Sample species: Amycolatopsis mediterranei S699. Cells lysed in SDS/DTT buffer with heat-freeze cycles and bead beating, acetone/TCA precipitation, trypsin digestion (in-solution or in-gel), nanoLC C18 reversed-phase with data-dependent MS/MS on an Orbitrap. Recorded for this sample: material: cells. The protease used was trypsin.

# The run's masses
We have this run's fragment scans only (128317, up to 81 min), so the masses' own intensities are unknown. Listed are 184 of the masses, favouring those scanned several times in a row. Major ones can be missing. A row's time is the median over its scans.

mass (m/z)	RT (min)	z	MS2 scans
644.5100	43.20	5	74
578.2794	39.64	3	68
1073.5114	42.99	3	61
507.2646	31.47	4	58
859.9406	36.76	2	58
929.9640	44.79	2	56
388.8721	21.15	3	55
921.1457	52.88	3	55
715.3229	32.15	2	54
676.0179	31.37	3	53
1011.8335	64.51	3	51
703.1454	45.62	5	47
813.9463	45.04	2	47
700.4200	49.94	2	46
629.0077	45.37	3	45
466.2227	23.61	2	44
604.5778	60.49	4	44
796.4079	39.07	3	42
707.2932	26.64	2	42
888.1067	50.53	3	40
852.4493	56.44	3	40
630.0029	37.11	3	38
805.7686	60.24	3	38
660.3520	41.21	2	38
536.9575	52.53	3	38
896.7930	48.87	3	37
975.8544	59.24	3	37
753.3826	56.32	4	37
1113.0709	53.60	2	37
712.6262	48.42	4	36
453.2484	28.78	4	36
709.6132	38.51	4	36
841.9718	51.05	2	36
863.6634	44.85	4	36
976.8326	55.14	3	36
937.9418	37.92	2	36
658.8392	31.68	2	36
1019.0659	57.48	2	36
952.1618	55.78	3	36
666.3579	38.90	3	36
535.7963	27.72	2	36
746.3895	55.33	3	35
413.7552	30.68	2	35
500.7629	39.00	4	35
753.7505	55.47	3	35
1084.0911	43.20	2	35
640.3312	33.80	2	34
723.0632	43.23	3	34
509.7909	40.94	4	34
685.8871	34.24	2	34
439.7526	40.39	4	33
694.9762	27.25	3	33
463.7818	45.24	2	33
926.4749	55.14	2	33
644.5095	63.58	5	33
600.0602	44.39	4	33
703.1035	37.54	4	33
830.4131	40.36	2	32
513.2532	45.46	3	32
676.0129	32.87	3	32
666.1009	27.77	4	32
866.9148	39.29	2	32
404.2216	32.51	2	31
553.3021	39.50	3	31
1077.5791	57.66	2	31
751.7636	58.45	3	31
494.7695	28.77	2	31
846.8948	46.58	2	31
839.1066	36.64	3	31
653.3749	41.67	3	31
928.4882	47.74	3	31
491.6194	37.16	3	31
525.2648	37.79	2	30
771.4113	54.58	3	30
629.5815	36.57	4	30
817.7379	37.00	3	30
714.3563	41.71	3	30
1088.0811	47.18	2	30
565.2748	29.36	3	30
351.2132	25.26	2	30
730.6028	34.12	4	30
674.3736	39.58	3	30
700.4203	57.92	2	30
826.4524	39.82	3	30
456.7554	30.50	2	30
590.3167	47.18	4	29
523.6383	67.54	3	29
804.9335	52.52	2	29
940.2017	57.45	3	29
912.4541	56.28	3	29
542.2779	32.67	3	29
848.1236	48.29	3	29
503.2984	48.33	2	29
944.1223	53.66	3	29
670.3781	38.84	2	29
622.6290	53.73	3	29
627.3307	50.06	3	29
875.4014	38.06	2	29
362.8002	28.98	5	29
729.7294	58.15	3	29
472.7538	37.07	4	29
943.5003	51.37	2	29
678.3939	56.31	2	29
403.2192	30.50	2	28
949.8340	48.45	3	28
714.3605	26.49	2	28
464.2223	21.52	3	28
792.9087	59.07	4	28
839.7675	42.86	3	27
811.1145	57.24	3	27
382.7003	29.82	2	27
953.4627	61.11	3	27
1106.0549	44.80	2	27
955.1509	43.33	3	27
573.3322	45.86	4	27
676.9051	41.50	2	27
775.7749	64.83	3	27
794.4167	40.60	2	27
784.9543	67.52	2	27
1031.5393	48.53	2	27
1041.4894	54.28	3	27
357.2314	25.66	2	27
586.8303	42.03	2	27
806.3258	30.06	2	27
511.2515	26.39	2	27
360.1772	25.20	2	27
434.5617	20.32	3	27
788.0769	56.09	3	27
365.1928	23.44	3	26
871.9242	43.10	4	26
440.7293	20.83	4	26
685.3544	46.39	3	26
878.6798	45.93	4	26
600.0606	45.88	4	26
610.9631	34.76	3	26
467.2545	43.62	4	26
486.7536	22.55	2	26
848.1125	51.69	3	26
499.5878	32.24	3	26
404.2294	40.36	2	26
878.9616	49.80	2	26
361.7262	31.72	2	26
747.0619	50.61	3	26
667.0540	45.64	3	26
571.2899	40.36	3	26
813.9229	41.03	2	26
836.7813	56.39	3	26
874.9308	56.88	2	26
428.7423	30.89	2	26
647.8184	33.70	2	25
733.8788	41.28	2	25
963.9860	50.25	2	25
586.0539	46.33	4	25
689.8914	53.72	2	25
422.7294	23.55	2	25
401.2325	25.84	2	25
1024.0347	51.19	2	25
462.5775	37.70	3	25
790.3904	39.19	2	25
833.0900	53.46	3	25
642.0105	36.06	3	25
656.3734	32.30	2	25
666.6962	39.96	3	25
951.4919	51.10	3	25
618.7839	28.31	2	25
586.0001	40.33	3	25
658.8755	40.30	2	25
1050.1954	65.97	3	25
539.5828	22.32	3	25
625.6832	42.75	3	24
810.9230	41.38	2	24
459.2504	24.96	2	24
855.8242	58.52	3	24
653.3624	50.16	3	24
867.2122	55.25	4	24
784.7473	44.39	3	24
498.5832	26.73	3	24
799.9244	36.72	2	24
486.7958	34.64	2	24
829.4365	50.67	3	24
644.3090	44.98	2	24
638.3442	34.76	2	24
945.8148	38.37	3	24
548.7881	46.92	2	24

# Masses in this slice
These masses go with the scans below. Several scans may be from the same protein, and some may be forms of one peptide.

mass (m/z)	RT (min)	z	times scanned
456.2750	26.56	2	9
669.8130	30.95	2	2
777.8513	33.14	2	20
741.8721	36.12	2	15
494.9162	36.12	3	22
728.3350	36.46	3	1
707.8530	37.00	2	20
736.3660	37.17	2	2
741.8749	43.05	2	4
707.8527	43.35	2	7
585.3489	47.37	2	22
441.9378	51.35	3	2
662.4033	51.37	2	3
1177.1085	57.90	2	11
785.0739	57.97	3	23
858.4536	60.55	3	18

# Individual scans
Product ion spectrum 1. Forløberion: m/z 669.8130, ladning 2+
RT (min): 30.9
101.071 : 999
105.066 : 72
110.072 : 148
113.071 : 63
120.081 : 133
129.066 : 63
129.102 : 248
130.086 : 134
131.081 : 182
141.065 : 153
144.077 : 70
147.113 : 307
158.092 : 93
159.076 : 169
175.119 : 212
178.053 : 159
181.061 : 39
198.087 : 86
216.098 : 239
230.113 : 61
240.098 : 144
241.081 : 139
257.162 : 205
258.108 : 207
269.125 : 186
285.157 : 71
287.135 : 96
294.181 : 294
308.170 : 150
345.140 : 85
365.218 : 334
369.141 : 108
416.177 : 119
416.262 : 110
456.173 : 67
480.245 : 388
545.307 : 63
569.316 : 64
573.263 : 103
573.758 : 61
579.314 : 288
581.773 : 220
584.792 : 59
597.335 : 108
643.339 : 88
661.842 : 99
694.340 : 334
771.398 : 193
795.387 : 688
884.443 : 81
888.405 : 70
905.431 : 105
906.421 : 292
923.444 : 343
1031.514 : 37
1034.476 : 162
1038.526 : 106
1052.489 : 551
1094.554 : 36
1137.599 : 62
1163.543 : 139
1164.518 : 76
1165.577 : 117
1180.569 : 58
Putative IDs:
* ASQEQTDVDAFK (99%)
Source protein: Catalase-peroxidase (katG, A0A9R0NXZ1)
Explained peaks:
101.071 : 999 = imm(Q)
105.066 : 72 = ?
110.072 : 148 = ?
113.071 : 63 = ?
120.081 : 133 = imm(F)
129.066 : 63 = ?
129.102 : 248 = y1-H2O
130.086 : 134 = y1-NH3
131.081 : 182 = a2
141.065 : 153 = b2-H2O
144.077 : 70 = ?
147.113 : 307 = y1
158.092 : 93 = ?
159.076 : 169 = b2
175.119 : 212 = ?
178.053 : 159 = ?
181.061 : 39 = ?
198.087 : 86 = int SQ-H2O
216.098 : 239 = int SQ
230.113 : 61 = int QT
240.098 : 144 = int QE-H2O
241.081 : 139 = ?
257.162 : 205 = ?
258.108 : 207 = int QE
269.125 : 186 = b3-H2O
285.157 : 71 = ?
287.135 : 96 = b3
294.181 : 294 = y2
308.170 : 150 = ?
345.140 : 85 = int SQE
365.218 : 334 = y3
369.141 : 108 = ?
416.177 : 119 = b4
416.262 : 110 = ?
456.173 : 67 = ?
480.245 : 388 = y4
545.307 : 63 = ?
569.316 : 64 = ?
573.263 : 103 = ?
573.758 : 61 = ?
579.314 : 288 = y5
581.773 : 220 = y10-H2O++
584.792 : 59 = ?
597.335 : 108 = ?
643.339 : 88 = ?
661.842 : 99 = ?
694.340 : 334 = y6
771.398 : 193 = ?
795.387 : 688 = y7
884.443 : 81 = ?
888.405 : 70 = ?
905.431 : 105 = y8-H2O
906.421 : 292 = y8-NH3
923.444 : 343 = y8
1031.514 : 37 = ?
1034.476 : 162 = y9-H2O
1038.526 : 106 = ?
1052.489 : 551 = y9
1094.554 : 36 = ?
1137.599 : 62 = ?
1163.543 : 139 = ?
1164.518 : 76 = ?
1165.577 : 117 = ?
1180.569 : 58 = ?

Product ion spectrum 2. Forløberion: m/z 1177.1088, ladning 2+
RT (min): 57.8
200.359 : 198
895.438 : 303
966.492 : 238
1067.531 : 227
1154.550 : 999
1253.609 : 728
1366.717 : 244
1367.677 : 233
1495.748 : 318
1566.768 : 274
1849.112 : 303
Putative IDs:
* VLESGLSTAELVSTAWASAASFR (90%)
Source protein: Catalase-peroxidase (katG, A0A9R0NXZ1)
Explained peaks:
200.359 : 198 = ?
895.438 : 303 = y8
966.492 : 238 = y9
1067.531 : 227 = y10
1154.550 : 999 = y11
1253.609 : 728 = y12
1366.717 : 244 = y13
1367.677 : 233 = ?
1495.748 : 318 = y14
1566.768 : 274 = y15
1849.112 : 303 = ?

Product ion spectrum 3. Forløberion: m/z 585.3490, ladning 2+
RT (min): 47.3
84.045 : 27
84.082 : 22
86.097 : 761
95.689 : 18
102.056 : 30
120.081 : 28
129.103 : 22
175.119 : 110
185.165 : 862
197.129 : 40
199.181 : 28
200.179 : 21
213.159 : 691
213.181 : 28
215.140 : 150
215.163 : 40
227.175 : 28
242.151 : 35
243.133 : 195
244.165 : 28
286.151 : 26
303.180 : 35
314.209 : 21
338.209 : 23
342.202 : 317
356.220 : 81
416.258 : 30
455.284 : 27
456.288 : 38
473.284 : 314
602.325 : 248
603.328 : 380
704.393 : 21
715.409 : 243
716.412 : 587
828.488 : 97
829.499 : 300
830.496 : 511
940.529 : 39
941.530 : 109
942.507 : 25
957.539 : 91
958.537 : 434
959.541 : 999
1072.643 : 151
Putative IDs:
* VLEILEGIQR (99%)
Source protein: Catalase-peroxidase (katG, A0A9R0NXZ1)
Explained peaks:
84.045 : 27 = imm(E-H2O)
84.082 : 22 = ?
86.097 : 761 = imm(L/I)
95.689 : 18 = ?
102.056 : 30 = imm(E)
120.081 : 28 = ?
129.103 : 22 = ?
175.119 : 110 = y1
185.165 : 862 = a2
197.129 : 40 = ?
199.181 : 28 = int IL-CO
200.179 : 21 = ?
213.159 : 691 = b2
213.181 : 28 = ?
215.140 : 150 = int LE-CO
215.163 : 40 = ?
227.175 : 28 = int IL
242.151 : 35 = int IQ
243.133 : 195 = int LE
244.165 : 28 = ?
286.151 : 26 = y2-NH3
303.180 : 35 = y2
314.209 : 21 = a3
338.209 : 23 = int LEI-H2O
342.202 : 317 = b3
356.220 : 81 = int LEI
416.258 : 30 = y3
455.284 : 27 = b4
456.288 : 38 = ?
473.284 : 314 = y4
602.325 : 248 = y5
603.328 : 380 = ?
704.393 : 21 = ?
715.409 : 243 = y6
716.412 : 587 = ?
828.488 : 97 = y7
829.499 : 300 = ?
830.496 : 511 = ?
940.529 : 39 = ?
941.530 : 109 = ?
942.507 : 25 = ?
957.539 : 91 = y8
958.537 : 434 = ?
959.541 : 999 = ?
1072.643 : 151 = ?

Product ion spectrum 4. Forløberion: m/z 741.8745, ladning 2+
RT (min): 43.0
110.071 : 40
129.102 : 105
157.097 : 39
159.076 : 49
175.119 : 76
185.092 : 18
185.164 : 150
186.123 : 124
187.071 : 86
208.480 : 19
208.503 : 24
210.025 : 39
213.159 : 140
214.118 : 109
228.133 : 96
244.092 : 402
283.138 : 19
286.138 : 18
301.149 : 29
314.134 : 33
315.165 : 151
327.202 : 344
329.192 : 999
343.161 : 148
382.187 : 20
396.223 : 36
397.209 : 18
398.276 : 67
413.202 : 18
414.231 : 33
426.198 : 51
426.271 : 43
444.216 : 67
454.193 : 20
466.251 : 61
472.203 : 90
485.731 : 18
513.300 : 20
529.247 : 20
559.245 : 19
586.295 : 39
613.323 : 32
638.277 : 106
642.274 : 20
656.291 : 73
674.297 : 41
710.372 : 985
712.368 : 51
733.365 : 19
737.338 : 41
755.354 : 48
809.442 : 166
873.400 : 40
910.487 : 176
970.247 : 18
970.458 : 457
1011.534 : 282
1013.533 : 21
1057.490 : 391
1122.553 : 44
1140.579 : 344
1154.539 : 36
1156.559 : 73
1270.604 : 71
Putative IDs:
* DAGVETTVPFHPGR (99%)
Source protein: Catalase-peroxidase (katG, A0A9R0NXZ1)
Explained peaks:
110.071 : 40 = imm(H)
129.102 : 105 = int GV-CO
157.097 : 39 = int GV
159.076 : 49 = a2
175.119 : 76 = y1
185.092 : 18 = ?
185.164 : 150 = ?
186.123 : 124 = ?
187.071 : 86 = b2
208.480 : 19 = ?
208.503 : 24 = ?
210.025 : 39 = ?
213.159 : 140 = ?
214.118 : 109 = ?
228.133 : 96 = int AGV
244.092 : 402 = b3
283.138 : 19 = ?
286.138 : 18 = int GVE
301.149 : 29 = ?
314.134 : 33 = ?
315.165 : 151 = a4
327.202 : 344 = ?
329.192 : 999 = y3
343.161 : 148 = b4
382.187 : 20 = int PFH
396.223 : 36 = ?
397.209 : 18 = ?
398.276 : 67 = ?
413.202 : 18 = ?
414.231 : 33 = ?
426.198 : 51 = ?
426.271 : 43 = ?
444.216 : 67 = ?
454.193 : 20 = b5-H2O
466.251 : 61 = y4
472.203 : 90 = b5
485.731 : 18 = ?
513.300 : 20 = ?
529.247 : 20 = ?
559.245 : 19 = ?
586.295 : 39 = ?
613.323 : 32 = y5
638.277 : 106 = ?
642.274 : 20 = ?
656.291 : 73 = b7-H2O
674.297 : 41 = b7
710.372 : 985 = y6
712.368 : 51 = ?
733.365 : 19 = ?
737.338 : 41 = ?
755.354 : 48 = b8-H2O
809.442 : 166 = y7
873.400 : 40 = ?
910.487 : 176 = y8
970.247 : 18 = ?
970.458 : 457 = ?
1011.534 : 282 = y9
1013.533 : 21 = ?
1057.490 : 391 = ?
1122.553 : 44 = ?
1140.579 : 344 = y10
1154.539 : 36 = b11
1156.559 : 73 = ?
1270.604 : 71 = ?

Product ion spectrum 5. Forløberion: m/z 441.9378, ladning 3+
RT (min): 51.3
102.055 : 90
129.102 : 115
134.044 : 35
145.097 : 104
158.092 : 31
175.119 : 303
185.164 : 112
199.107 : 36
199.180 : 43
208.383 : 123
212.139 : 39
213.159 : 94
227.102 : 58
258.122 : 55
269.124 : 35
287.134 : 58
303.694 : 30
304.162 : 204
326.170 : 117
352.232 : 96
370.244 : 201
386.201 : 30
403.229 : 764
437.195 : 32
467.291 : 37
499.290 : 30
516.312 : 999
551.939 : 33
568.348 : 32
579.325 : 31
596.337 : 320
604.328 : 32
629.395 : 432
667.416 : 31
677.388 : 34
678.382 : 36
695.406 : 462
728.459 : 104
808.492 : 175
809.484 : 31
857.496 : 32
Putative IDs:
* KLQPEVLLVER (99%)
Source protein: Catalase-peroxidase (katG, A0A9R0NXZ1)
Explained peaks:
102.055 : 90 = imm(E)
129.102 : 115 = ?
134.044 : 35 = ?
145.097 : 104 = ?
158.092 : 31 = y1-NH3
175.119 : 303 = y1
185.164 : 112 = int VL-CO
199.107 : 36 = int PE-CO
199.180 : 43 = ?
208.383 : 123 = ?
212.139 : 39 = ?
213.159 : 94 = int VL
227.102 : 58 = int PE
258.122 : 55 = ?
269.124 : 35 = ?
287.134 : 58 = y2-NH3
303.694 : 30 = ?
304.162 : 204 = y2
326.170 : 117 = int PEV
352.232 : 96 = b3-H2O
370.244 : 201 = b3
386.201 : 30 = y3-NH3
403.229 : 764 = y3
437.195 : 32 = ?
467.291 : 37 = b4
499.290 : 30 = y4-NH3
516.312 : 999 = y4
551.939 : 33 = ?
568.348 : 32 = a5
579.325 : 31 = ?
596.337 : 320 = b5
604.328 : 32 = ?
629.395 : 432 = y5
667.416 : 31 = a6
677.388 : 34 = b6-H2O
678.382 : 36 = b6-NH3
695.406 : 462 = b6
728.459 : 104 = y6
808.492 : 175 = b7
809.484 : 31 = ?
857.496 : 32 = ?

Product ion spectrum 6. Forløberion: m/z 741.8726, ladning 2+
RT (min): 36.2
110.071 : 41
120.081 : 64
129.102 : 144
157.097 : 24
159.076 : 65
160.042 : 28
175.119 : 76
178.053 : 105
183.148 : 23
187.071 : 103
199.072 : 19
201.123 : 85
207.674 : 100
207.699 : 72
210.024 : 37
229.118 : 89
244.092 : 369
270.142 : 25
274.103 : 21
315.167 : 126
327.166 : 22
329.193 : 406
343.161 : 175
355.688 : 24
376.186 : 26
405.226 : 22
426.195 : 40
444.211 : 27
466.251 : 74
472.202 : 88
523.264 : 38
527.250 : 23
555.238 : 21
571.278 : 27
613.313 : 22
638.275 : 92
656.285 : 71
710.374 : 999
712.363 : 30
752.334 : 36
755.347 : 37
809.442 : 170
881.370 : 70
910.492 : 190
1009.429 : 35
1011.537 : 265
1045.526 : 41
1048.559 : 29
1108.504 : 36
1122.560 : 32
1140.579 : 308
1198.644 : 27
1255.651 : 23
The same precursor as scan 4, but 7 min earlier. Recurring here: that scan's y1, y3, y4, y6, y7, y8, y9 and y10.
Putative IDs:
* DAGVETTVPFHPGR (99%)
Source protein: Catalase-peroxidase (katG, A0A9R0NXZ1)
Explained peaks:
110.071 : 41 = imm(H)
120.081 : 64 = imm(F)
129.102 : 144 = int GV-CO
157.097 : 24 = int GV
159.076 : 65 = a2
160.042 : 28 = ?
175.119 : 76 = y1
178.053 : 105 = ?
183.148 : 23 = ?
187.071 : 103 = b2
199.072 : 19 = ?
201.123 : 85 = int TV
207.674 : 100 = ?
207.699 : 72 = ?
210.024 : 37 = ?
229.118 : 89 = int VE
244.092 : 369 = b3
270.142 : 25 = ?
274.103 : 21 = ?
315.167 : 126 = a4
327.166 : 22 = ?
329.193 : 406 = y3
343.161 : 175 = b4
355.688 : 24 = ?
376.186 : 26 = ?
405.226 : 22 = y7++
426.195 : 40 = ?
444.211 : 27 = a5
466.251 : 74 = y4
472.202 : 88 = b5
523.264 : 38 = ?
527.250 : 23 = ?
555.238 : 21 = b6-H2O
571.278 : 27 = ?
613.313 : 22 = ?
638.275 : 92 = ?
656.285 : 71 = b7-H2O
710.374 : 999 = y6
712.363 : 30 = ?
752.334 : 36 = ?
755.347 : 37 = ?
809.442 : 170 = y7
881.370 : 70 = ?
910.492 : 190 = y8
1009.429 : 35 = ?
1011.537 : 265 = y9
1045.526 : 41 = ?
1048.559 : 29 = ?
1108.504 : 36 = ?
1122.560 : 32 = y10-H2O
1140.579 : 308 = y10
1198.644 : 27 = ?
1255.651 : 23 = ?

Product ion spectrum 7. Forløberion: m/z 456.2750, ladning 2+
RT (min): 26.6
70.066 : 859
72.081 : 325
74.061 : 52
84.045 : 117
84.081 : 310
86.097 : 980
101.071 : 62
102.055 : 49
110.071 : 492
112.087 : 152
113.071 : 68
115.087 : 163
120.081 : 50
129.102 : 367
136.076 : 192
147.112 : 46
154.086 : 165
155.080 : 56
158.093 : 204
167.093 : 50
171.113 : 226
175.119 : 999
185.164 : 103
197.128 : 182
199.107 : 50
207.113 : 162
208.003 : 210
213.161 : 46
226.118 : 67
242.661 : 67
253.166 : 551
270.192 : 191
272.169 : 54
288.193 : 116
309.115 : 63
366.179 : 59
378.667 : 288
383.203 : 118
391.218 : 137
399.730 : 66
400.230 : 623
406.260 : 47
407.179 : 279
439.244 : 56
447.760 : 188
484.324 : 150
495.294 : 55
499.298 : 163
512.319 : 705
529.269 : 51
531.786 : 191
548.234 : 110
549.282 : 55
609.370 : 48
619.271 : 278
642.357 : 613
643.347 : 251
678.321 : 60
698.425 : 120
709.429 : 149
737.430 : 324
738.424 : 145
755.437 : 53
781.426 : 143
Putative IDs:
* IRLEPQR (98%)
Source protein: Catalase-peroxidase (katG, A0A9R0NXZ1)
Explained peaks:
70.066 : 859 = imm(P)
72.081 : 325 = ?
74.061 : 52 = ?
84.045 : 117 = imm(E-H2O)
84.081 : 310 = ?
86.097 : 980 = imm(L/I)
101.071 : 62 = imm(Q)
102.055 : 49 = imm(E)
110.071 : 492 = ?
112.087 : 152 = imm(R-NH3)
113.071 : 68 = ?
115.087 : 163 = ?
120.081 : 50 = ?
129.102 : 367 = ?
136.076 : 192 = ?
147.112 : 46 = ?
154.086 : 165 = ?
155.080 : 56 = ?
158.093 : 204 = y1-NH3
167.093 : 50 = ?
171.113 : 226 = ?
175.119 : 999 = y1
185.164 : 103 = ?
197.128 : 182 = ?
199.107 : 50 = ?
207.113 : 162 = ?
208.003 : 210 = ?
213.161 : 46 = ?
226.118 : 67 = int PQ
242.661 : 67 = ?
253.166 : 551 = b2-NH3
270.192 : 191 = b2
272.169 : 54 = ?
288.193 : 116 = ?
309.115 : 63 = ?
366.179 : 59 = ?
378.667 : 288 = ?
383.203 : 118 = y3-NH3
391.218 : 137 = y6-NH3++
399.730 : 66 = y6++
400.230 : 623 = y3
406.260 : 47 = ?
407.179 : 279 = ?
439.244 : 56 = ?
447.760 : 188 = prec-NH3++
484.324 : 150 = a4
495.294 : 55 = b4-NH3
499.298 : 163 = ?
512.319 : 705 = b4
529.269 : 51 = y4
531.786 : 191 = ?
548.234 : 110 = ?
549.282 : 55 = ?
609.370 : 48 = b5
619.271 : 278 = ?
642.357 : 613 = y5
643.347 : 251 = ?
678.321 : 60 = ?
698.425 : 120 = ?
709.429 : 149 = a6
737.430 : 324 = b6
738.424 : 145 = ?
755.437 : 53 = ?
781.426 : 143 = y6-NH3

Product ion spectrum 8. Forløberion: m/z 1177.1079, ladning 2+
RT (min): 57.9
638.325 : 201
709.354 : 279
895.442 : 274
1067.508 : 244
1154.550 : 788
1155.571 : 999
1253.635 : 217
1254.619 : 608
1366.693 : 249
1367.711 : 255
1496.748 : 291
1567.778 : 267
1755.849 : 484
The same precursor as scan 2 and at about the same time. Shared peaks include that scan's y8, y10, y11, y12 and y13.
Putative IDs:
* VLESGLSTAELVSTAWASAASFR (90%)
Source protein: Catalase-peroxidase (katG, A0A9R0NXZ1)
Explained peaks:
638.325 : 201 = y6
709.354 : 279 = y7
895.442 : 274 = y8
1067.508 : 244 = y10
1154.550 : 788 = y11
1155.571 : 999 = ?
1253.635 : 217 = y12
1254.619 : 608 = ?
1366.693 : 249 = y13
1367.711 : 255 = ?
1496.748 : 291 = ?
1567.778 : 267 = ?
1755.849 : 484 = ?

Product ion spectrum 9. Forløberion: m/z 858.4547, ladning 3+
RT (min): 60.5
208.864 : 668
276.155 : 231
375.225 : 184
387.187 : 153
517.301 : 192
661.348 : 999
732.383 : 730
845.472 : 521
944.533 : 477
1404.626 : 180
Putative IDs:
* EFNEAGGAQISLADLIVLAGSAAVEK (90%)
Source protein: Catalase-peroxidase (katG, A0A9R0NXZ1)
Explained peaks:
208.864 : 668 = ?
276.155 : 231 = y2
375.225 : 184 = y3
387.187 : 153 = int SLAD
517.301 : 192 = y5
661.348 : 999 = y7
732.383 : 730 = y8
845.472 : 521 = y9
944.533 : 477 = y10
1404.626 : 180 = ?

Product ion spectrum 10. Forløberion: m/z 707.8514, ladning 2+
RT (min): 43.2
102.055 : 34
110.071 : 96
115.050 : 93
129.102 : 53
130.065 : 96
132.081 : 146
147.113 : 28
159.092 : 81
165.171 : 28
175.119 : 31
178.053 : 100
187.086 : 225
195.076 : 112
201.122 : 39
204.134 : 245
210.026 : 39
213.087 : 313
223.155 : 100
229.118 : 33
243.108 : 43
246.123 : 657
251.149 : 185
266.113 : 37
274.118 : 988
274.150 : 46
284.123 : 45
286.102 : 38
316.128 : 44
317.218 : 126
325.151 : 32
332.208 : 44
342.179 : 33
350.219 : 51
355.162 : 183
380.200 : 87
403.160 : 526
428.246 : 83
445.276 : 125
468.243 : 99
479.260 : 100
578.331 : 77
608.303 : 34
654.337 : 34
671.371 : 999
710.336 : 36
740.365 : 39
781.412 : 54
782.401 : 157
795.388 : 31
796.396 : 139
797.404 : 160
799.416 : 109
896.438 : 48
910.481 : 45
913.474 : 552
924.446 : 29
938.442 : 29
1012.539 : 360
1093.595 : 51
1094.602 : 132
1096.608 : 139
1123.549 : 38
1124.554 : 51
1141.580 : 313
Putative IDs:
* SWEVNQPEQLGK (99%)
Source protein: Catalase-peroxidase (katG, A0A9R0NXZ1)
Explained peaks:
102.055 : 34 = imm(E)
110.071 : 96 = ?
115.050 : 93 = ?
129.102 : 53 = y1-H2O
130.065 : 96 = ?
132.081 : 146 = ?
147.113 : 28 = y1
159.092 : 81 = imm(W)
165.171 : 28 = ?
175.119 : 31 = ?
178.053 : 100 = ?
187.086 : 225 = ?
195.076 : 112 = ?
201.122 : 39 = int EV-CO
204.134 : 245 = y2
210.026 : 39 = ?
213.087 : 313 = ?
223.155 : 100 = ?
229.118 : 33 = int EV
243.108 : 43 = int NQ
246.123 : 657 = a2
251.149 : 185 = ?
266.113 : 37 = ?
274.118 : 988 = b2
274.150 : 46 = ?
284.123 : 45 = ?
286.102 : 38 = ?
316.128 : 44 = int WE
317.218 : 126 = y3
325.151 : 32 = ?
332.208 : 44 = ?
342.179 : 33 = int VNQ
350.219 : 51 = ?
355.162 : 183 = int QPE
380.200 : 87 = ?
403.160 : 526 = b3
428.246 : 83 = y4-NH3
445.276 : 125 = y4
468.243 : 99 = int PEQL
479.260 : 100 = ?
578.331 : 77 = ?
608.303 : 34 = ?
654.337 : 34 = y6-NH3
671.371 : 999 = y6
710.336 : 36 = ?
740.365 : 39 = ?
781.412 : 54 = y7-H2O
782.401 : 157 = y7-NH3
795.388 : 31 = ?
796.396 : 139 = ?
797.404 : 160 = ?
799.416 : 109 = ?
896.438 : 48 = y8-NH3
910.481 : 45 = ?
913.474 : 552 = y8
924.446 : 29 = ?
938.442 : 29 = ?
1012.539 : 360 = y9
1093.595 : 51 = ?
1094.602 : 132 = ?
1096.608 : 139 = ?
1123.549 : 38 = ?
1124.554 : 51 = y10-NH3
1141.580 : 313 = y10

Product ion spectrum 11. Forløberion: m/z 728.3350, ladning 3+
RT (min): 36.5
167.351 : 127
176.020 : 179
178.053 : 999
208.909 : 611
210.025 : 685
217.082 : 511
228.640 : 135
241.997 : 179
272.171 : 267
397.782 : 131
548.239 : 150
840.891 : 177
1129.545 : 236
Putative IDs:
* TDASQEQTDVDAFKVM[+15.9949]EPR (60%)
Source protein: Catalase-peroxidase (katG, A0A9R0NXZ1), if the peptide is right
Explained peaks:
167.351 : 127 = ?
176.020 : 179 = ?
178.053 : 999 = ?
208.909 : 611 = ?
210.025 : 685 = ?
217.082 : 511 = b2
228.640 : 135 = ?
241.997 : 179 = ?
272.171 : 267 = y2
397.782 : 131 = ?
548.239 : 150 = y4
840.891 : 177 = y14++
1129.545 : 236 = ?

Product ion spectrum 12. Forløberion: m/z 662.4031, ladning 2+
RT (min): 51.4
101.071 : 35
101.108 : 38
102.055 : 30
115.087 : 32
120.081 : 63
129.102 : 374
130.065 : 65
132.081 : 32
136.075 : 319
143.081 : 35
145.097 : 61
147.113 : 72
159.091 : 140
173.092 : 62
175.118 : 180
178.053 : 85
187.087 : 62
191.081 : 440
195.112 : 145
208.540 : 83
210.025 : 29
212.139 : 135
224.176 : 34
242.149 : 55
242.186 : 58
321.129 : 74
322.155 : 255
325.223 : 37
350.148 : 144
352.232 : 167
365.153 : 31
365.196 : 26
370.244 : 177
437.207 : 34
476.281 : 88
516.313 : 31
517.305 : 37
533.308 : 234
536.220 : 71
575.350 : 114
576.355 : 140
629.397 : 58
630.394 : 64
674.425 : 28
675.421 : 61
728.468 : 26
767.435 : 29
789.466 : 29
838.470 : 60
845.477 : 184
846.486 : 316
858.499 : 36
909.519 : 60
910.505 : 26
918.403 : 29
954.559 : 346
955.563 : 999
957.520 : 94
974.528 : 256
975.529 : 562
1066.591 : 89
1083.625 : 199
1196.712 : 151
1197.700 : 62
The same neutral mass as scan 5, in a different charge state and at about the same time. Recurring here: that scan's b3, y1, y4, y5 and y6.
Putative IDs:
* KLQPEVLLVER (99%)
Source protein: Catalase-peroxidase (katG, A0A9R0NXZ1)
Explained peaks:
101.071 : 35 = imm(Q)
101.108 : 38 = a1
102.055 : 30 = imm(E)
115.087 : 32 = ?
120.081 : 63 = ?
129.102 : 374 = ?
130.065 : 65 = ?
132.081 : 32 = ?
136.075 : 319 = ?
143.081 : 35 = ?
145.097 : 61 = ?
147.113 : 72 = ?
159.091 : 140 = ?
173.092 : 62 = ?
175.118 : 180 = y1
178.053 : 85 = ?
187.087 : 62 = ?
191.081 : 440 = ?
195.112 : 145 = ?
208.540 : 83 = ?
210.025 : 29 = ?
212.139 : 135 = ?
224.176 : 34 = b2-H2O
242.149 : 55 = ?
242.186 : 58 = b2
321.129 : 74 = ?
322.155 : 255 = ?
325.223 : 37 = ?
350.148 : 144 = ?
352.232 : 167 = b3-H2O
365.153 : 31 = ?
365.196 : 26 = ?
370.244 : 177 = b3
437.207 : 34 = ?
476.281 : 88 = ?
516.313 : 31 = y4
517.305 : 37 = ?
533.308 : 234 = ?
536.220 : 71 = ?
575.350 : 114 = b10++
576.355 : 140 = ?
629.397 : 58 = y5
630.394 : 64 = ?
674.425 : 28 = ?
675.421 : 61 = ?
728.468 : 26 = y6
767.435 : 29 = ?
789.466 : 29 = ?
838.470 : 60 = ?
845.477 : 184 = ?
846.486 : 316 = ?
858.499 : 36 = ?
909.519 : 60 = ?
910.505 : 26 = ?
918.403 : 29 = ?
954.559 : 346 = y8
955.563 : 999 = ?
957.520 : 94 = ?
974.528 : 256 = ?
975.529 : 562 = ?
1066.591 : 89 = ?
1083.625 : 199 = ?
1196.712 : 151 = ?
1197.700 : 62 = ?

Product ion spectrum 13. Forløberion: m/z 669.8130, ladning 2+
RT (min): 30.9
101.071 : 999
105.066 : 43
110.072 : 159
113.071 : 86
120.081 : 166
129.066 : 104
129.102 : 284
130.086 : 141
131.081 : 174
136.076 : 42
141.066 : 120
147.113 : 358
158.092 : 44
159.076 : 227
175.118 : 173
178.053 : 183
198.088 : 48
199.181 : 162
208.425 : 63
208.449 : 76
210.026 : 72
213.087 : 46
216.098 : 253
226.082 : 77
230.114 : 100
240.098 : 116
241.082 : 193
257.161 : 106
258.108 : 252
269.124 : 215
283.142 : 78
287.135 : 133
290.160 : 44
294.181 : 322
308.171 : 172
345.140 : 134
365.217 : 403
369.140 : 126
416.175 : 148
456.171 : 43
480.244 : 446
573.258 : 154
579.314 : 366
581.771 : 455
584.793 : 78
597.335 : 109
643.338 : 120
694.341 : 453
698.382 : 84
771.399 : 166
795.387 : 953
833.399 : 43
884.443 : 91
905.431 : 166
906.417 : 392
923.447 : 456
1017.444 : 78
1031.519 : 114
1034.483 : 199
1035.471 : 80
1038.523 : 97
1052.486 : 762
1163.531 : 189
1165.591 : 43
Same precursor as scan 1 and at about the same time. Recurring here: that scan's y2, y3, y4, y5, y6, y7, y8 and y9.
Putative IDs:
* ASQEQTDVDAFK (99%)
Source protein: Catalase-peroxidase (katG, A0A9R0NXZ1)
Explained peaks:
101.071 : 999 = imm(Q)
105.066 : 43 = ?
110.072 : 159 = ?
113.071 : 86 = ?
120.081 : 166 = imm(F)
129.066 : 104 = ?
129.102 : 284 = y1-H2O
130.086 : 141 = y1-NH3
131.081 : 174 = a2
136.076 : 42 = ?
141.066 : 120 = b2-H2O
147.113 : 358 = y1
158.092 : 44 = ?
159.076 : 227 = b2
175.118 : 173 = ?
178.053 : 183 = ?
198.088 : 48 = int SQ-H2O
199.181 : 162 = ?
208.425 : 63 = ?
208.449 : 76 = ?
210.026 : 72 = ?
213.087 : 46 = ?
216.098 : 253 = int SQ
226.082 : 77 = ?
230.114 : 100 = int QT
240.098 : 116 = int QE-H2O
241.082 : 193 = ?
257.161 : 106 = ?
258.108 : 252 = int QE
269.124 : 215 = b3-H2O
283.142 : 78 = ?
287.135 : 133 = b3
290.160 : 44 = ?
294.181 : 322 = y2
308.171 : 172 = ?
345.140 : 134 = int SQE
365.217 : 403 = y3
369.140 : 126 = ?
416.175 : 148 = b4
456.171 : 43 = ?
480.244 : 446 = y4
573.258 : 154 = ?
579.314 : 366 = y5
581.771 : 455 = y10-H2O++
584.793 : 78 = ?
597.335 : 109 = ?
643.338 : 120 = ?
694.341 : 453 = y6
698.382 : 84 = ?
771.399 : 166 = ?
795.387 : 953 = y7
833.399 : 43 = ?
884.443 : 91 = ?
905.431 : 166 = y8-H2O
906.417 : 392 = y8-NH3
923.447 : 456 = y8
1017.444 : 78 = ?
1031.519 : 114 = ?
1034.483 : 199 = y9-H2O
1035.471 : 80 = y9-NH3
1038.523 : 97 = ?
1052.486 : 762 = y9
1163.531 : 189 = ?
1165.591 : 43 = ?

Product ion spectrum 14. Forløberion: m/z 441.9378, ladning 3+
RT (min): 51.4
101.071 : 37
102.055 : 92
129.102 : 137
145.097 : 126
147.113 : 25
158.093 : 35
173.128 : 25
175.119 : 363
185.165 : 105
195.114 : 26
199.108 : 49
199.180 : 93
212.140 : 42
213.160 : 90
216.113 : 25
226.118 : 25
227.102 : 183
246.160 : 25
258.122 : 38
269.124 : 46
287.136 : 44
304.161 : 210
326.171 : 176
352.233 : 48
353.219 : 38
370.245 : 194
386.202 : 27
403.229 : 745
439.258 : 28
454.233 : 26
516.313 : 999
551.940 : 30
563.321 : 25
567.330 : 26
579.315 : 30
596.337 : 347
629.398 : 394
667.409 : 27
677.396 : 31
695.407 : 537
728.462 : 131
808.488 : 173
Same precursor as scan 5 and at about the same time. Shared peaks include that scan's b6, b7, y1, y2, y3, y4, y5 and y6.
Putative IDs:
* KLQPEVLLVER (99%)
Source protein: Catalase-peroxidase (katG, A0A9R0NXZ1)
Explained peaks:
101.071 : 37 = imm(Q)
102.055 : 92 = imm(E)
129.102 : 137 = ?
145.097 : 126 = ?
147.113 : 25 = ?
158.093 : 35 = y1-NH3
173.128 : 25 = ?
175.119 : 363 = y1
185.165 : 105 = int VL-CO
195.114 : 26 = ?
199.108 : 49 = int PE-CO
199.180 : 93 = ?
212.140 : 42 = ?
213.160 : 90 = int VL
216.113 : 25 = ?
226.118 : 25 = int QP
227.102 : 183 = int PE
246.160 : 25 = ?
258.122 : 38 = ?
269.124 : 46 = ?
287.136 : 44 = y2-NH3
304.161 : 210 = y2
326.171 : 176 = int PEV
352.233 : 48 = b3-H2O
353.219 : 38 = b3-NH3
370.245 : 194 = b3
386.202 : 27 = y3-NH3
403.229 : 745 = y3
439.258 : 28 = ?
454.233 : 26 = ?
516.313 : 999 = y4
551.940 : 30 = ?
563.321 : 25 = ?
567.330 : 26 = ?
579.315 : 30 = b5-NH3
596.337 : 347 = b5
629.398 : 394 = y5
667.409 : 27 = a6
677.396 : 31 = b6-H2O
695.407 : 537 = b6
728.462 : 131 = y6
808.488 : 173 = b7

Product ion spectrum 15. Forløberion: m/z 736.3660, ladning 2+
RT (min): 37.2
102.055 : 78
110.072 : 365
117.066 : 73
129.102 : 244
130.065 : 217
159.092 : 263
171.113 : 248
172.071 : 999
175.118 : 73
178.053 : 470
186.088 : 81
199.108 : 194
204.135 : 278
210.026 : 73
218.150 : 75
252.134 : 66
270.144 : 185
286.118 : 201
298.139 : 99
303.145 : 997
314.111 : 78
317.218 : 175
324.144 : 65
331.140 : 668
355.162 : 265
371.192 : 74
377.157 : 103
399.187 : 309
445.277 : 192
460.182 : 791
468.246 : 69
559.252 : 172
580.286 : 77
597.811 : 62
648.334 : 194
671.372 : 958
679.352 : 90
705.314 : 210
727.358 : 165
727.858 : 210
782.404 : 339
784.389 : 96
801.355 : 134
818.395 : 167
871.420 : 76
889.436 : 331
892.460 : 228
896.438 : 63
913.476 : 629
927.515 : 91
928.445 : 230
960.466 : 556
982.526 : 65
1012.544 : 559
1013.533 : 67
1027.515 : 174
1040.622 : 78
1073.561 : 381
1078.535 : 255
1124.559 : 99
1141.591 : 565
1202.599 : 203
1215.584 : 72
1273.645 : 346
Against scan 10, this peptide measures about 57.03 Da heavier. Recurring here: that scan's y2, y3, y4, y6, y8, y9 and y10. Shifted by that mass: that scan's b2 to 331.140, b3 to 460.182.
Putative IDs:
* [+57.0215]-SWEVNQPEQLGK (50%)
Source protein: Catalase-peroxidase (katG, A0A9R0NXZ1), if the peptide is right
Explained peaks:
102.055 : 78 = imm(E)
110.072 : 365 = ?
117.066 : 73 = a1
129.102 : 244 = y1-H2O
130.065 : 217 = ?
159.092 : 263 = imm(W)
171.113 : 248 = int LG
172.071 : 999 = ?
175.118 : 73 = ?
178.053 : 470 = ?
186.088 : 81 = ?
199.108 : 194 = ?
204.135 : 278 = y2
210.026 : 73 = ?
218.150 : 75 = ?
252.134 : 66 = ?
270.144 : 185 = ?
286.118 : 201 = ?
298.139 : 99 = ?
303.145 : 997 = a2
314.111 : 78 = ?
317.218 : 175 = y3
324.144 : 65 = ?
331.140 : 668 = b2
355.162 : 265 = int QPE
371.192 : 74 = int EQL
377.157 : 103 = ?
399.187 : 309 = ?
445.277 : 192 = y4
460.182 : 791 = b3
468.246 : 69 = int PEQL
559.252 : 172 = b4
580.286 : 77 = ?
597.811 : 62 = ?
648.334 : 194 = ?
671.372 : 958 = y6
679.352 : 90 = ?
705.314 : 210 = ?
727.358 : 165 = prec-H2O++
727.858 : 210 = prec-H2O++ 13C
782.404 : 339 = y7-NH3
784.389 : 96 = ?
801.355 : 134 = b6
818.395 : 167 = ?
871.420 : 76 = ?
889.436 : 331 = ?
892.460 : 228 = ?
896.438 : 63 = ?
913.476 : 629 = y8
927.515 : 91 = ?
928.445 : 230 = ?
960.466 : 556 = ?
982.526 : 65 = ?
1012.544 : 559 = y9
1013.533 : 67 = ?
1027.515 : 174 = ?
1040.622 : 78 = ?
1073.561 : 381 = ?
1078.535 : 255 = ?
1124.559 : 99 = y10-NH3
1141.591 : 565 = y10
1202.599 : 203 = ?
1215.584 : 72 = ?
1273.645 : 346 = ?

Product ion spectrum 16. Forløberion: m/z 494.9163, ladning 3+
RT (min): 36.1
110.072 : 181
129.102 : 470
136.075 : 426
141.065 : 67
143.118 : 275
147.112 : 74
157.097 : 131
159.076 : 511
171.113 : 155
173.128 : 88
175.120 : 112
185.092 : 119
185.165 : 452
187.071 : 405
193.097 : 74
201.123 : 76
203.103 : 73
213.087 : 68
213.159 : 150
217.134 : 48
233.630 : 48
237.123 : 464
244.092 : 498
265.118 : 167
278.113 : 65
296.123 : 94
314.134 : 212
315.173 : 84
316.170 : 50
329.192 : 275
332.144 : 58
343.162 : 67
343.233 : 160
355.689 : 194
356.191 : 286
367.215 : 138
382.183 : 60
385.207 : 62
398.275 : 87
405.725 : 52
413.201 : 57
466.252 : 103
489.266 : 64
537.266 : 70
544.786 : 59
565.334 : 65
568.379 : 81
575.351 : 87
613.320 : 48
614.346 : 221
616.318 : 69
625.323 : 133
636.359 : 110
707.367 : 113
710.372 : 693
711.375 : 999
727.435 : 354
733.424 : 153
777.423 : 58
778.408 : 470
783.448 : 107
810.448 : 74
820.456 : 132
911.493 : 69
The same neutral mass as scan 6, at another charge and at about the same time. Shared peaks include scan 6's b2, b3, b4, y1, y3, y4 and y6.
Putative IDs:
* DAGVETTVPFHPGR (99%)
Source protein: Catalase-peroxidase (katG, A0A9R0NXZ1)
Explained peaks:
110.072 : 181 = imm(H)
129.102 : 470 = ?
136.075 : 426 = ?
141.065 : 67 = ?
143.118 : 275 = ?
147.112 : 74 = ?
157.097 : 131 = ?
159.076 : 511 = a2
171.113 : 155 = ?
173.128 : 88 = ?
175.120 : 112 = y1
185.092 : 119 = ?
185.165 : 452 = ?
187.071 : 405 = b2
193.097 : 74 = ?
201.123 : 76 = ?
203.103 : 73 = ?
213.087 : 68 = ?
213.159 : 150 = ?
217.134 : 48 = ?
233.630 : 48 = y4++
237.123 : 464 = ?
244.092 : 498 = b3
265.118 : 167 = ?
278.113 : 65 = ?
296.123 : 94 = ?
314.134 : 212 = int ETT-H2O
315.173 : 84 = ?
316.170 : 50 = ?
329.192 : 275 = y3
332.144 : 58 = int ETT
343.162 : 67 = b4
343.233 : 160 = ?
355.689 : 194 = y6++
356.191 : 286 = ?
367.215 : 138 = ?
382.183 : 60 = ?
385.207 : 62 = ?
398.275 : 87 = ?
405.725 : 52 = ?
413.201 : 57 = ?
466.252 : 103 = y4
489.266 : 64 = ?
537.266 : 70 = ?
544.786 : 59 = ?
565.334 : 65 = ?
568.379 : 81 = ?
575.351 : 87 = ?
613.320 : 48 = y5
614.346 : 221 = ?
616.318 : 69 = ?
625.323 : 133 = ?
636.359 : 110 = ?
707.367 : 113 = ?
710.372 : 693 = y6
711.375 : 999 = ?
727.435 : 354 = ?
733.424 : 153 = ?
777.423 : 58 = ?
778.408 : 470 = ?
783.448 : 107 = ?
810.448 : 74 = ?
820.456 : 132 = ?
911.493 : 69 = ?
Probably mixed in: KVAVIGYGSQGHAHSLSLR (4+, m/z 495.77): b4 (398.275), b6 (568.379), y5 (575.351), y7 (783.448)

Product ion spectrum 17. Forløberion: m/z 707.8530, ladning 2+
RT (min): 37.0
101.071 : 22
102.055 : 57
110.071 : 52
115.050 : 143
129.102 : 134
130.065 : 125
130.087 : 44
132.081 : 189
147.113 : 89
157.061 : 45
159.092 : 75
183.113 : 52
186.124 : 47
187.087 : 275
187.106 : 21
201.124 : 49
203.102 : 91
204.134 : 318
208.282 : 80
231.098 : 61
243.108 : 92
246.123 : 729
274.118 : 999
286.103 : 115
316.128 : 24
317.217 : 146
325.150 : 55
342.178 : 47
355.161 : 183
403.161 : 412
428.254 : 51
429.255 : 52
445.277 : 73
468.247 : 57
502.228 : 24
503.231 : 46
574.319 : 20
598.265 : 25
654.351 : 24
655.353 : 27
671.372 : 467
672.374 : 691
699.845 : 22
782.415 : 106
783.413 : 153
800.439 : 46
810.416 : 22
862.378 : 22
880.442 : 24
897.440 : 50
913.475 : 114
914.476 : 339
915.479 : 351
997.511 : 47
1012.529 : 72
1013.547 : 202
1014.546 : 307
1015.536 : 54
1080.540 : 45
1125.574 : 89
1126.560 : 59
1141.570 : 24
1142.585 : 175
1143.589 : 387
Same precursor as scan 10, but 6 min earlier. Recurring here: scan 10's b2, b3, y1, y2, y3, y4, y6 and y8.
Putative IDs:
* SWEVNQPEQLGK (99%)
Source protein: Catalase-peroxidase (katG, A0A9R0NXZ1)
Explained peaks:
101.071 : 22 = imm(Q)
102.055 : 57 = imm(E)
110.071 : 52 = ?
115.050 : 143 = ?
129.102 : 134 = y1-H2O
130.065 : 125 = ?
130.087 : 44 = y1-NH3
132.081 : 189 = ?
147.113 : 89 = y1
157.061 : 45 = ?
159.092 : 75 = imm(W)
183.113 : 52 = ?
186.124 : 47 = y2-H2O
187.087 : 275 = ?
187.106 : 21 = y2-NH3
201.124 : 49 = ?
203.102 : 91 = ?
204.134 : 318 = y2
208.282 : 80 = ?
231.098 : 61 = ?
243.108 : 92 = int NQ
246.123 : 729 = a2
274.118 : 999 = b2
286.103 : 115 = ?
316.128 : 24 = int WE
317.217 : 146 = y3
325.150 : 55 = ?
342.178 : 47 = int VNQ
355.161 : 183 = int QPE
403.161 : 412 = b3
428.254 : 51 = y4-NH3
429.255 : 52 = ?
445.277 : 73 = y4
468.247 : 57 = int PEQL
502.228 : 24 = b4
503.231 : 46 = ?
574.319 : 20 = y5
598.265 : 25 = b5-H2O
654.351 : 24 = y6-NH3
655.353 : 27 = ?
671.372 : 467 = y6
672.374 : 691 = ?
699.845 : 22 = ?
782.415 : 106 = ?
783.413 : 153 = ?
800.439 : 46 = ?
810.416 : 22 = ?
862.378 : 22 = ?
880.442 : 24 = ?
897.440 : 50 = ?
913.475 : 114 = y8
914.476 : 339 = ?
915.479 : 351 = ?
997.511 : 47 = ?
1012.529 : 72 = ?
1013.547 : 202 = ?
1014.546 : 307 = ?
1015.536 : 54 = ?
1080.540 : 45 = ?
1125.574 : 89 = ?
1126.560 : 59 = ?
1141.570 : 24 = ?
1142.585 : 175 = ?
1143.589 : 387 = ?

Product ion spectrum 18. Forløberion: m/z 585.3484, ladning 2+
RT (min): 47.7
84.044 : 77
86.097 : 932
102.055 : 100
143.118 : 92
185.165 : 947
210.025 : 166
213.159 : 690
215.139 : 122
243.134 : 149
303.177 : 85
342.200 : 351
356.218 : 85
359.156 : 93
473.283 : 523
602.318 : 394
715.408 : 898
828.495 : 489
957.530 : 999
The same precursor as scan 3 and at about the same time. Shared peaks include scan 3's b2, b3, y2, y4, y5, y6, y7 and y8.
Putative IDs:
* VLEILEGIQR (99%)
Source protein: Catalase-peroxidase (katG, A0A9R0NXZ1)
Explained peaks:
84.044 : 77 = imm(E-H2O)
86.097 : 932 = imm(L/I)
102.055 : 100 = imm(E)
143.118 : 92 = ?
185.165 : 947 = a2
210.025 : 166 = ?
213.159 : 690 = b2
215.139 : 122 = int LE-CO
243.134 : 149 = int LE
303.177 : 85 = y2
342.200 : 351 = b3
356.218 : 85 = int LEI
359.156 : 93 = ?
473.283 : 523 = y4
602.318 : 394 = y5
715.408 : 898 = y6
828.495 : 489 = y7
957.530 : 999 = y8

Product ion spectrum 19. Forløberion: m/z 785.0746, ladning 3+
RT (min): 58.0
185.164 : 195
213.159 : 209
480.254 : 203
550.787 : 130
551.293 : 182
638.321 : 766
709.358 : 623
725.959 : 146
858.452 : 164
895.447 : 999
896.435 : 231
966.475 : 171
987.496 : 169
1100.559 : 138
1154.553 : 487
The same neutral mass as scan 8, in a different charge state and at about the same time. Shared peaks include scan 8's y6, y7 and y11.
Putative IDs:
* VLESGLSTAELVSTAWASAASFR (90%)
Source protein: Catalase-peroxidase (katG, A0A9R0NXZ1)
Explained peaks:
185.164 : 195 = a2
213.159 : 209 = b2
480.254 : 203 = y4
550.787 : 130 = ?
551.293 : 182 = y5
638.321 : 766 = y6
709.358 : 623 = y7
725.959 : 146 = ?
858.452 : 164 = b9
895.447 : 999 = ?
896.435 : 231 = ?
966.475 : 171 = y9
987.496 : 169 = b10
1100.559 : 138 = ?
1154.553 : 487 = y11

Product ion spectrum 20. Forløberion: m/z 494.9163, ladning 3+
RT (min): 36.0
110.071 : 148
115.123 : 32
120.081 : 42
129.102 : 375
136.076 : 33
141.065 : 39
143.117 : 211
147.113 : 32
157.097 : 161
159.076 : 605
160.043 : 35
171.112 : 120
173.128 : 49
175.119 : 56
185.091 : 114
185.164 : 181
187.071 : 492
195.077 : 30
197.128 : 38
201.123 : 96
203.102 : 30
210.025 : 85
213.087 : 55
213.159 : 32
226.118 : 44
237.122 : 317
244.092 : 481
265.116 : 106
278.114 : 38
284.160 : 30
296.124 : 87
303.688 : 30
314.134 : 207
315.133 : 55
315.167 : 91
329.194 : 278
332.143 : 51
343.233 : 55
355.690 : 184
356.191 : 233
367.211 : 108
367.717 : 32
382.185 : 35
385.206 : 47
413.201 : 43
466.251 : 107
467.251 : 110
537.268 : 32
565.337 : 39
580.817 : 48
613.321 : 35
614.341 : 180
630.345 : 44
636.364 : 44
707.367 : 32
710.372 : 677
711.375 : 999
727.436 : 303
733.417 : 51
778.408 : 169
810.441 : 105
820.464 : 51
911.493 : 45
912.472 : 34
The same precursor as scan 16 and at about the same time. Shared peaks include that scan's b2, b3, y1, y3, y4, y5, y6 and y6++.
Putative IDs:
* DAGVETTVPFHPGR (99%)
Source protein: Catalase-peroxidase (katG, A0A9R0NXZ1)
Explained peaks:
110.071 : 148 = imm(H)
115.123 : 32 = ?
120.081 : 42 = imm(F)
129.102 : 375 = ?
136.076 : 33 = ?
141.065 : 39 = ?
143.117 : 211 = ?
147.113 : 32 = ?
157.097 : 161 = ?
159.076 : 605 = a2
160.043 : 35 = ?
171.112 : 120 = ?
173.128 : 49 = ?
175.119 : 56 = y1
185.091 : 114 = ?
185.164 : 181 = ?
187.071 : 492 = b2
195.077 : 30 = ?
197.128 : 38 = ?
201.123 : 96 = ?
203.102 : 30 = ?
210.025 : 85 = ?
213.087 : 55 = ?
213.159 : 32 = ?
226.118 : 44 = ?
237.122 : 317 = ?
244.092 : 481 = b3
265.116 : 106 = ?
278.114 : 38 = ?
284.160 : 30 = ?
296.124 : 87 = ?
303.688 : 30 = ?
314.134 : 207 = int ETT-H2O
315.133 : 55 = ?
315.167 : 91 = ?
329.194 : 278 = y3
332.143 : 51 = int ETT
343.233 : 55 = ?
355.690 : 184 = y6++
356.191 : 233 = ?
367.211 : 108 = ?
367.717 : 32 = ?
382.185 : 35 = int PFH
385.206 : 47 = ?
413.201 : 43 = ?
466.251 : 107 = y4
467.251 : 110 = ?
537.268 : 32 = ?
565.337 : 39 = ?
580.817 : 48 = ?
613.321 : 35 = y5
614.341 : 180 = ?
630.345 : 44 = ?
636.364 : 44 = ?
707.367 : 32 = ?
710.372 : 677 = y6
711.375 : 999 = ?
727.436 : 303 = ?
733.417 : 51 = ?
778.408 : 169 = ?
810.441 : 105 = ?
820.464 : 51 = ?
911.493 : 45 = ?
912.472 : 34 = ?

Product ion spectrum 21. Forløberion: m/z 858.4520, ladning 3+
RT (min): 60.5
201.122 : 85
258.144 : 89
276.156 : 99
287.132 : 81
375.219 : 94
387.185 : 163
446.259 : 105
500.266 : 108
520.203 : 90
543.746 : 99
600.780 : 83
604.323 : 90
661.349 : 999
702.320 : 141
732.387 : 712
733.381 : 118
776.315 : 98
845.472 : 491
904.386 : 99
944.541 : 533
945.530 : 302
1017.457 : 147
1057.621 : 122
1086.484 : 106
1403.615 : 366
Same precursor as scan 9 and at about the same time. Recurring here: scan 9's y2, y3, y7, y8, y9 and y10.
Putative IDs:
* EFNEAGGAQISLADLIVLAGSAAVEK (99%)
Source protein: Catalase-peroxidase (katG, A0A9R0NXZ1)
Explained peaks:
201.122 : 85 = int IS
258.144 : 89 = y2-H2O
276.156 : 99 = y2
287.132 : 81 = int AGSA
375.219 : 94 = y3
387.185 : 163 = int SLAD
446.259 : 105 = y4
500.266 : 108 = y5-NH3
520.203 : 90 = b4
543.746 : 99 = ?
600.780 : 83 = ?
604.323 : 90 = y6
661.349 : 999 = y7
702.320 : 141 = ?
732.387 : 712 = y8
733.381 : 118 = ?
776.315 : 98 = b8
845.472 : 491 = y9
904.386 : 99 = b9
944.541 : 533 = y10
945.530 : 302 = ?
1017.457 : 147 = b10
1057.621 : 122 = y11
1086.484 : 106 = b11-H2O
1403.615 : 366 = ?

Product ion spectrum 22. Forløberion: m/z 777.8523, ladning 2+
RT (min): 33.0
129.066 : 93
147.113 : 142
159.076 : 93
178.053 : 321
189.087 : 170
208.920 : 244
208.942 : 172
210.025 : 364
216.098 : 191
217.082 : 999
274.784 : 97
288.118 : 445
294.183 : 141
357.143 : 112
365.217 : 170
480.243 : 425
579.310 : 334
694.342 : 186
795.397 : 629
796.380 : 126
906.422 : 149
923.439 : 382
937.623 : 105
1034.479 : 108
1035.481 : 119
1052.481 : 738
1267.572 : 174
Compared with scan 1, the neutral mass is about 216.08 Da heavier. Recurring here: that scan's y2, y3, y4, y5, y6, y7, y8 and y9.
Putative IDs:
* TDASQEQTDVDAFK (99%)
Source protein: Catalase-peroxidase (katG, A0A9R0NXZ1)
Explained peaks:
129.066 : 93 = ?
147.113 : 142 = y1
159.076 : 93 = int AS
178.053 : 321 = ?
189.087 : 170 = a2
208.920 : 244 = ?
208.942 : 172 = ?
210.025 : 364 = ?
216.098 : 191 = int SQ
217.082 : 999 = b2
274.784 : 97 = ?
288.118 : 445 = b3
294.183 : 141 = y2
357.143 : 112 = b4-H2O
365.217 : 170 = y3
480.243 : 425 = y4
579.310 : 334 = y5
694.342 : 186 = y6
795.397 : 629 = y7
796.380 : 126 = ?
906.422 : 149 = y8-NH3
923.439 : 382 = y8
937.623 : 105 = ?
1034.479 : 108 = y9-H2O
1035.481 : 119 = y9-NH3
1052.481 : 738 = y9
1267.572 : 174 = y11

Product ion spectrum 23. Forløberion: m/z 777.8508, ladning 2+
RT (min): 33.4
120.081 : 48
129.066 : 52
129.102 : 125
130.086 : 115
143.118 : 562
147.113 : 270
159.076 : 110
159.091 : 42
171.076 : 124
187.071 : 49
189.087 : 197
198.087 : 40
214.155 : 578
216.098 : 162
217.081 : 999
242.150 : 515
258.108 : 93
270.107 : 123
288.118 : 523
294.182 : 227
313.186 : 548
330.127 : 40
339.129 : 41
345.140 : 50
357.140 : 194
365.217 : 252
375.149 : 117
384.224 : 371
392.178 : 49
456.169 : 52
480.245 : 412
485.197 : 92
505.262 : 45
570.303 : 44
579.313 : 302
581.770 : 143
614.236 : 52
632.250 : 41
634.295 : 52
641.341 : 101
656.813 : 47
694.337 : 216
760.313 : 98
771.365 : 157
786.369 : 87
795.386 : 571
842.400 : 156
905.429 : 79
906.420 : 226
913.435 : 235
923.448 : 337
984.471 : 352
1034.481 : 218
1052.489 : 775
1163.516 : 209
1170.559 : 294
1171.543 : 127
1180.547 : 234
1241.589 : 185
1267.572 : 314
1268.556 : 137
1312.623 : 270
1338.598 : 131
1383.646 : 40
The same precursor as scan 22 and at about the same time. Recurring here: that scan's y3, y4, y5, y6, y7, y8, y9 and y11.
Putative IDs:
* TDASQEQTDVDAFK (99%)
Source protein: Catalase-peroxidase (katG, A0A9R0NXZ1)
Explained peaks:
120.081 : 48 = imm(F)
129.066 : 52 = ?
129.102 : 125 = y1-H2O
130.086 : 115 = y1-NH3
143.118 : 562 = ?
147.113 : 270 = y1
159.076 : 110 = int AS
159.091 : 42 = ?
171.076 : 124 = ?
187.071 : 49 = int DA
189.087 : 197 = a2
198.087 : 40 = int SQ-H2O
214.155 : 578 = ?
216.098 : 162 = int SQ
217.081 : 999 = b2
242.150 : 515 = ?
258.108 : 93 = int QE
270.107 : 123 = b3-H2O
288.118 : 523 = b3
294.182 : 227 = y2
313.186 : 548 = ?
330.127 : 40 = int DVD
339.129 : 41 = ?
345.140 : 50 = int SQE
357.140 : 194 = b4-H2O
365.217 : 252 = y3
375.149 : 117 = b4
384.224 : 371 = ?
392.178 : 49 = ?
456.169 : 52 = ?
480.245 : 412 = y4
485.197 : 92 = b5-H2O
505.262 : 45 = ?
570.303 : 44 = ?
579.313 : 302 = y5
581.770 : 143 = y10-H2O++
614.236 : 52 = b6-H2O
632.250 : 41 = b6
634.295 : 52 = y11++
641.341 : 101 = ?
656.813 : 47 = ?
694.337 : 216 = y6
760.313 : 98 = b7
771.365 : 157 = ?
786.369 : 87 = ?
795.386 : 571 = y7
842.400 : 156 = ?
905.429 : 79 = y8-H2O
906.420 : 226 = y8-NH3
913.435 : 235 = ?
923.448 : 337 = y8
984.471 : 352 = ?
1034.481 : 218 = y9-H2O
1052.489 : 775 = y9
1163.516 : 209 = y10-NH3
1170.559 : 294 = ?
1171.543 : 127 = ?
1180.547 : 234 = y10
1241.589 : 185 = ?
1267.572 : 314 = y11
1268.556 : 137 = ?
1312.623 : 270 = ?
1338.598 : 131 = y12
1383.646 : 40 = ?

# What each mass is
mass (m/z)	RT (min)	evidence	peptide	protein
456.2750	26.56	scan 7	IRLEPQR	katG
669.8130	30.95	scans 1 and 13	ASQEQTDVDAFK	katG
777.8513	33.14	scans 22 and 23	TDASQEQTDVDAFK	katG
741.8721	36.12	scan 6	DAGVETTVPFHPGR	katG
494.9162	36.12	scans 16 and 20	DAGVETTVPFHPGR	katG
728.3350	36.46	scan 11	TDASQEQTDVDAFKVM[+15.9949]EPR (uncertain)	katG, if the peptide is right
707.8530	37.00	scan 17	SWEVNQPEQLGK	katG
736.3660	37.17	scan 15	[+57.0215]-SWEVNQPEQLGK (uncertain)	katG, if the peptide is right
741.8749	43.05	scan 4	DAGVETTVPFHPGR	katG
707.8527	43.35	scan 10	SWEVNQPEQLGK	katG
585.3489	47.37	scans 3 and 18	VLEILEGIQR	katG
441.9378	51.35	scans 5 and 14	KLQPEVLLVER	katG
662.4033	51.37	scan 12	KLQPEVLLVER	katG
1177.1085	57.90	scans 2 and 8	VLESGLSTAELVSTAWASAASFR	katG
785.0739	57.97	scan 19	VLESGLSTAELVSTAWASAASFR	katG
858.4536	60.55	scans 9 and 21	EFNEAGGAQISLADLIVLAGSAAVEK	katG

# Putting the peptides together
- Scans 1, 2, 3, 4, 5, 6, 7, 8, 9, 10, 12, 13, 14, 16, 17, 18, 19, 20, 21, 22 and 23: 9 peptides of Catalase-peroxidase (katG, A0A9R0NXZ1). These scans cover residues 481-503, 516-570, 574-601 and 619-629 of its 757 residues. Scans 11 and 15 may belong here too.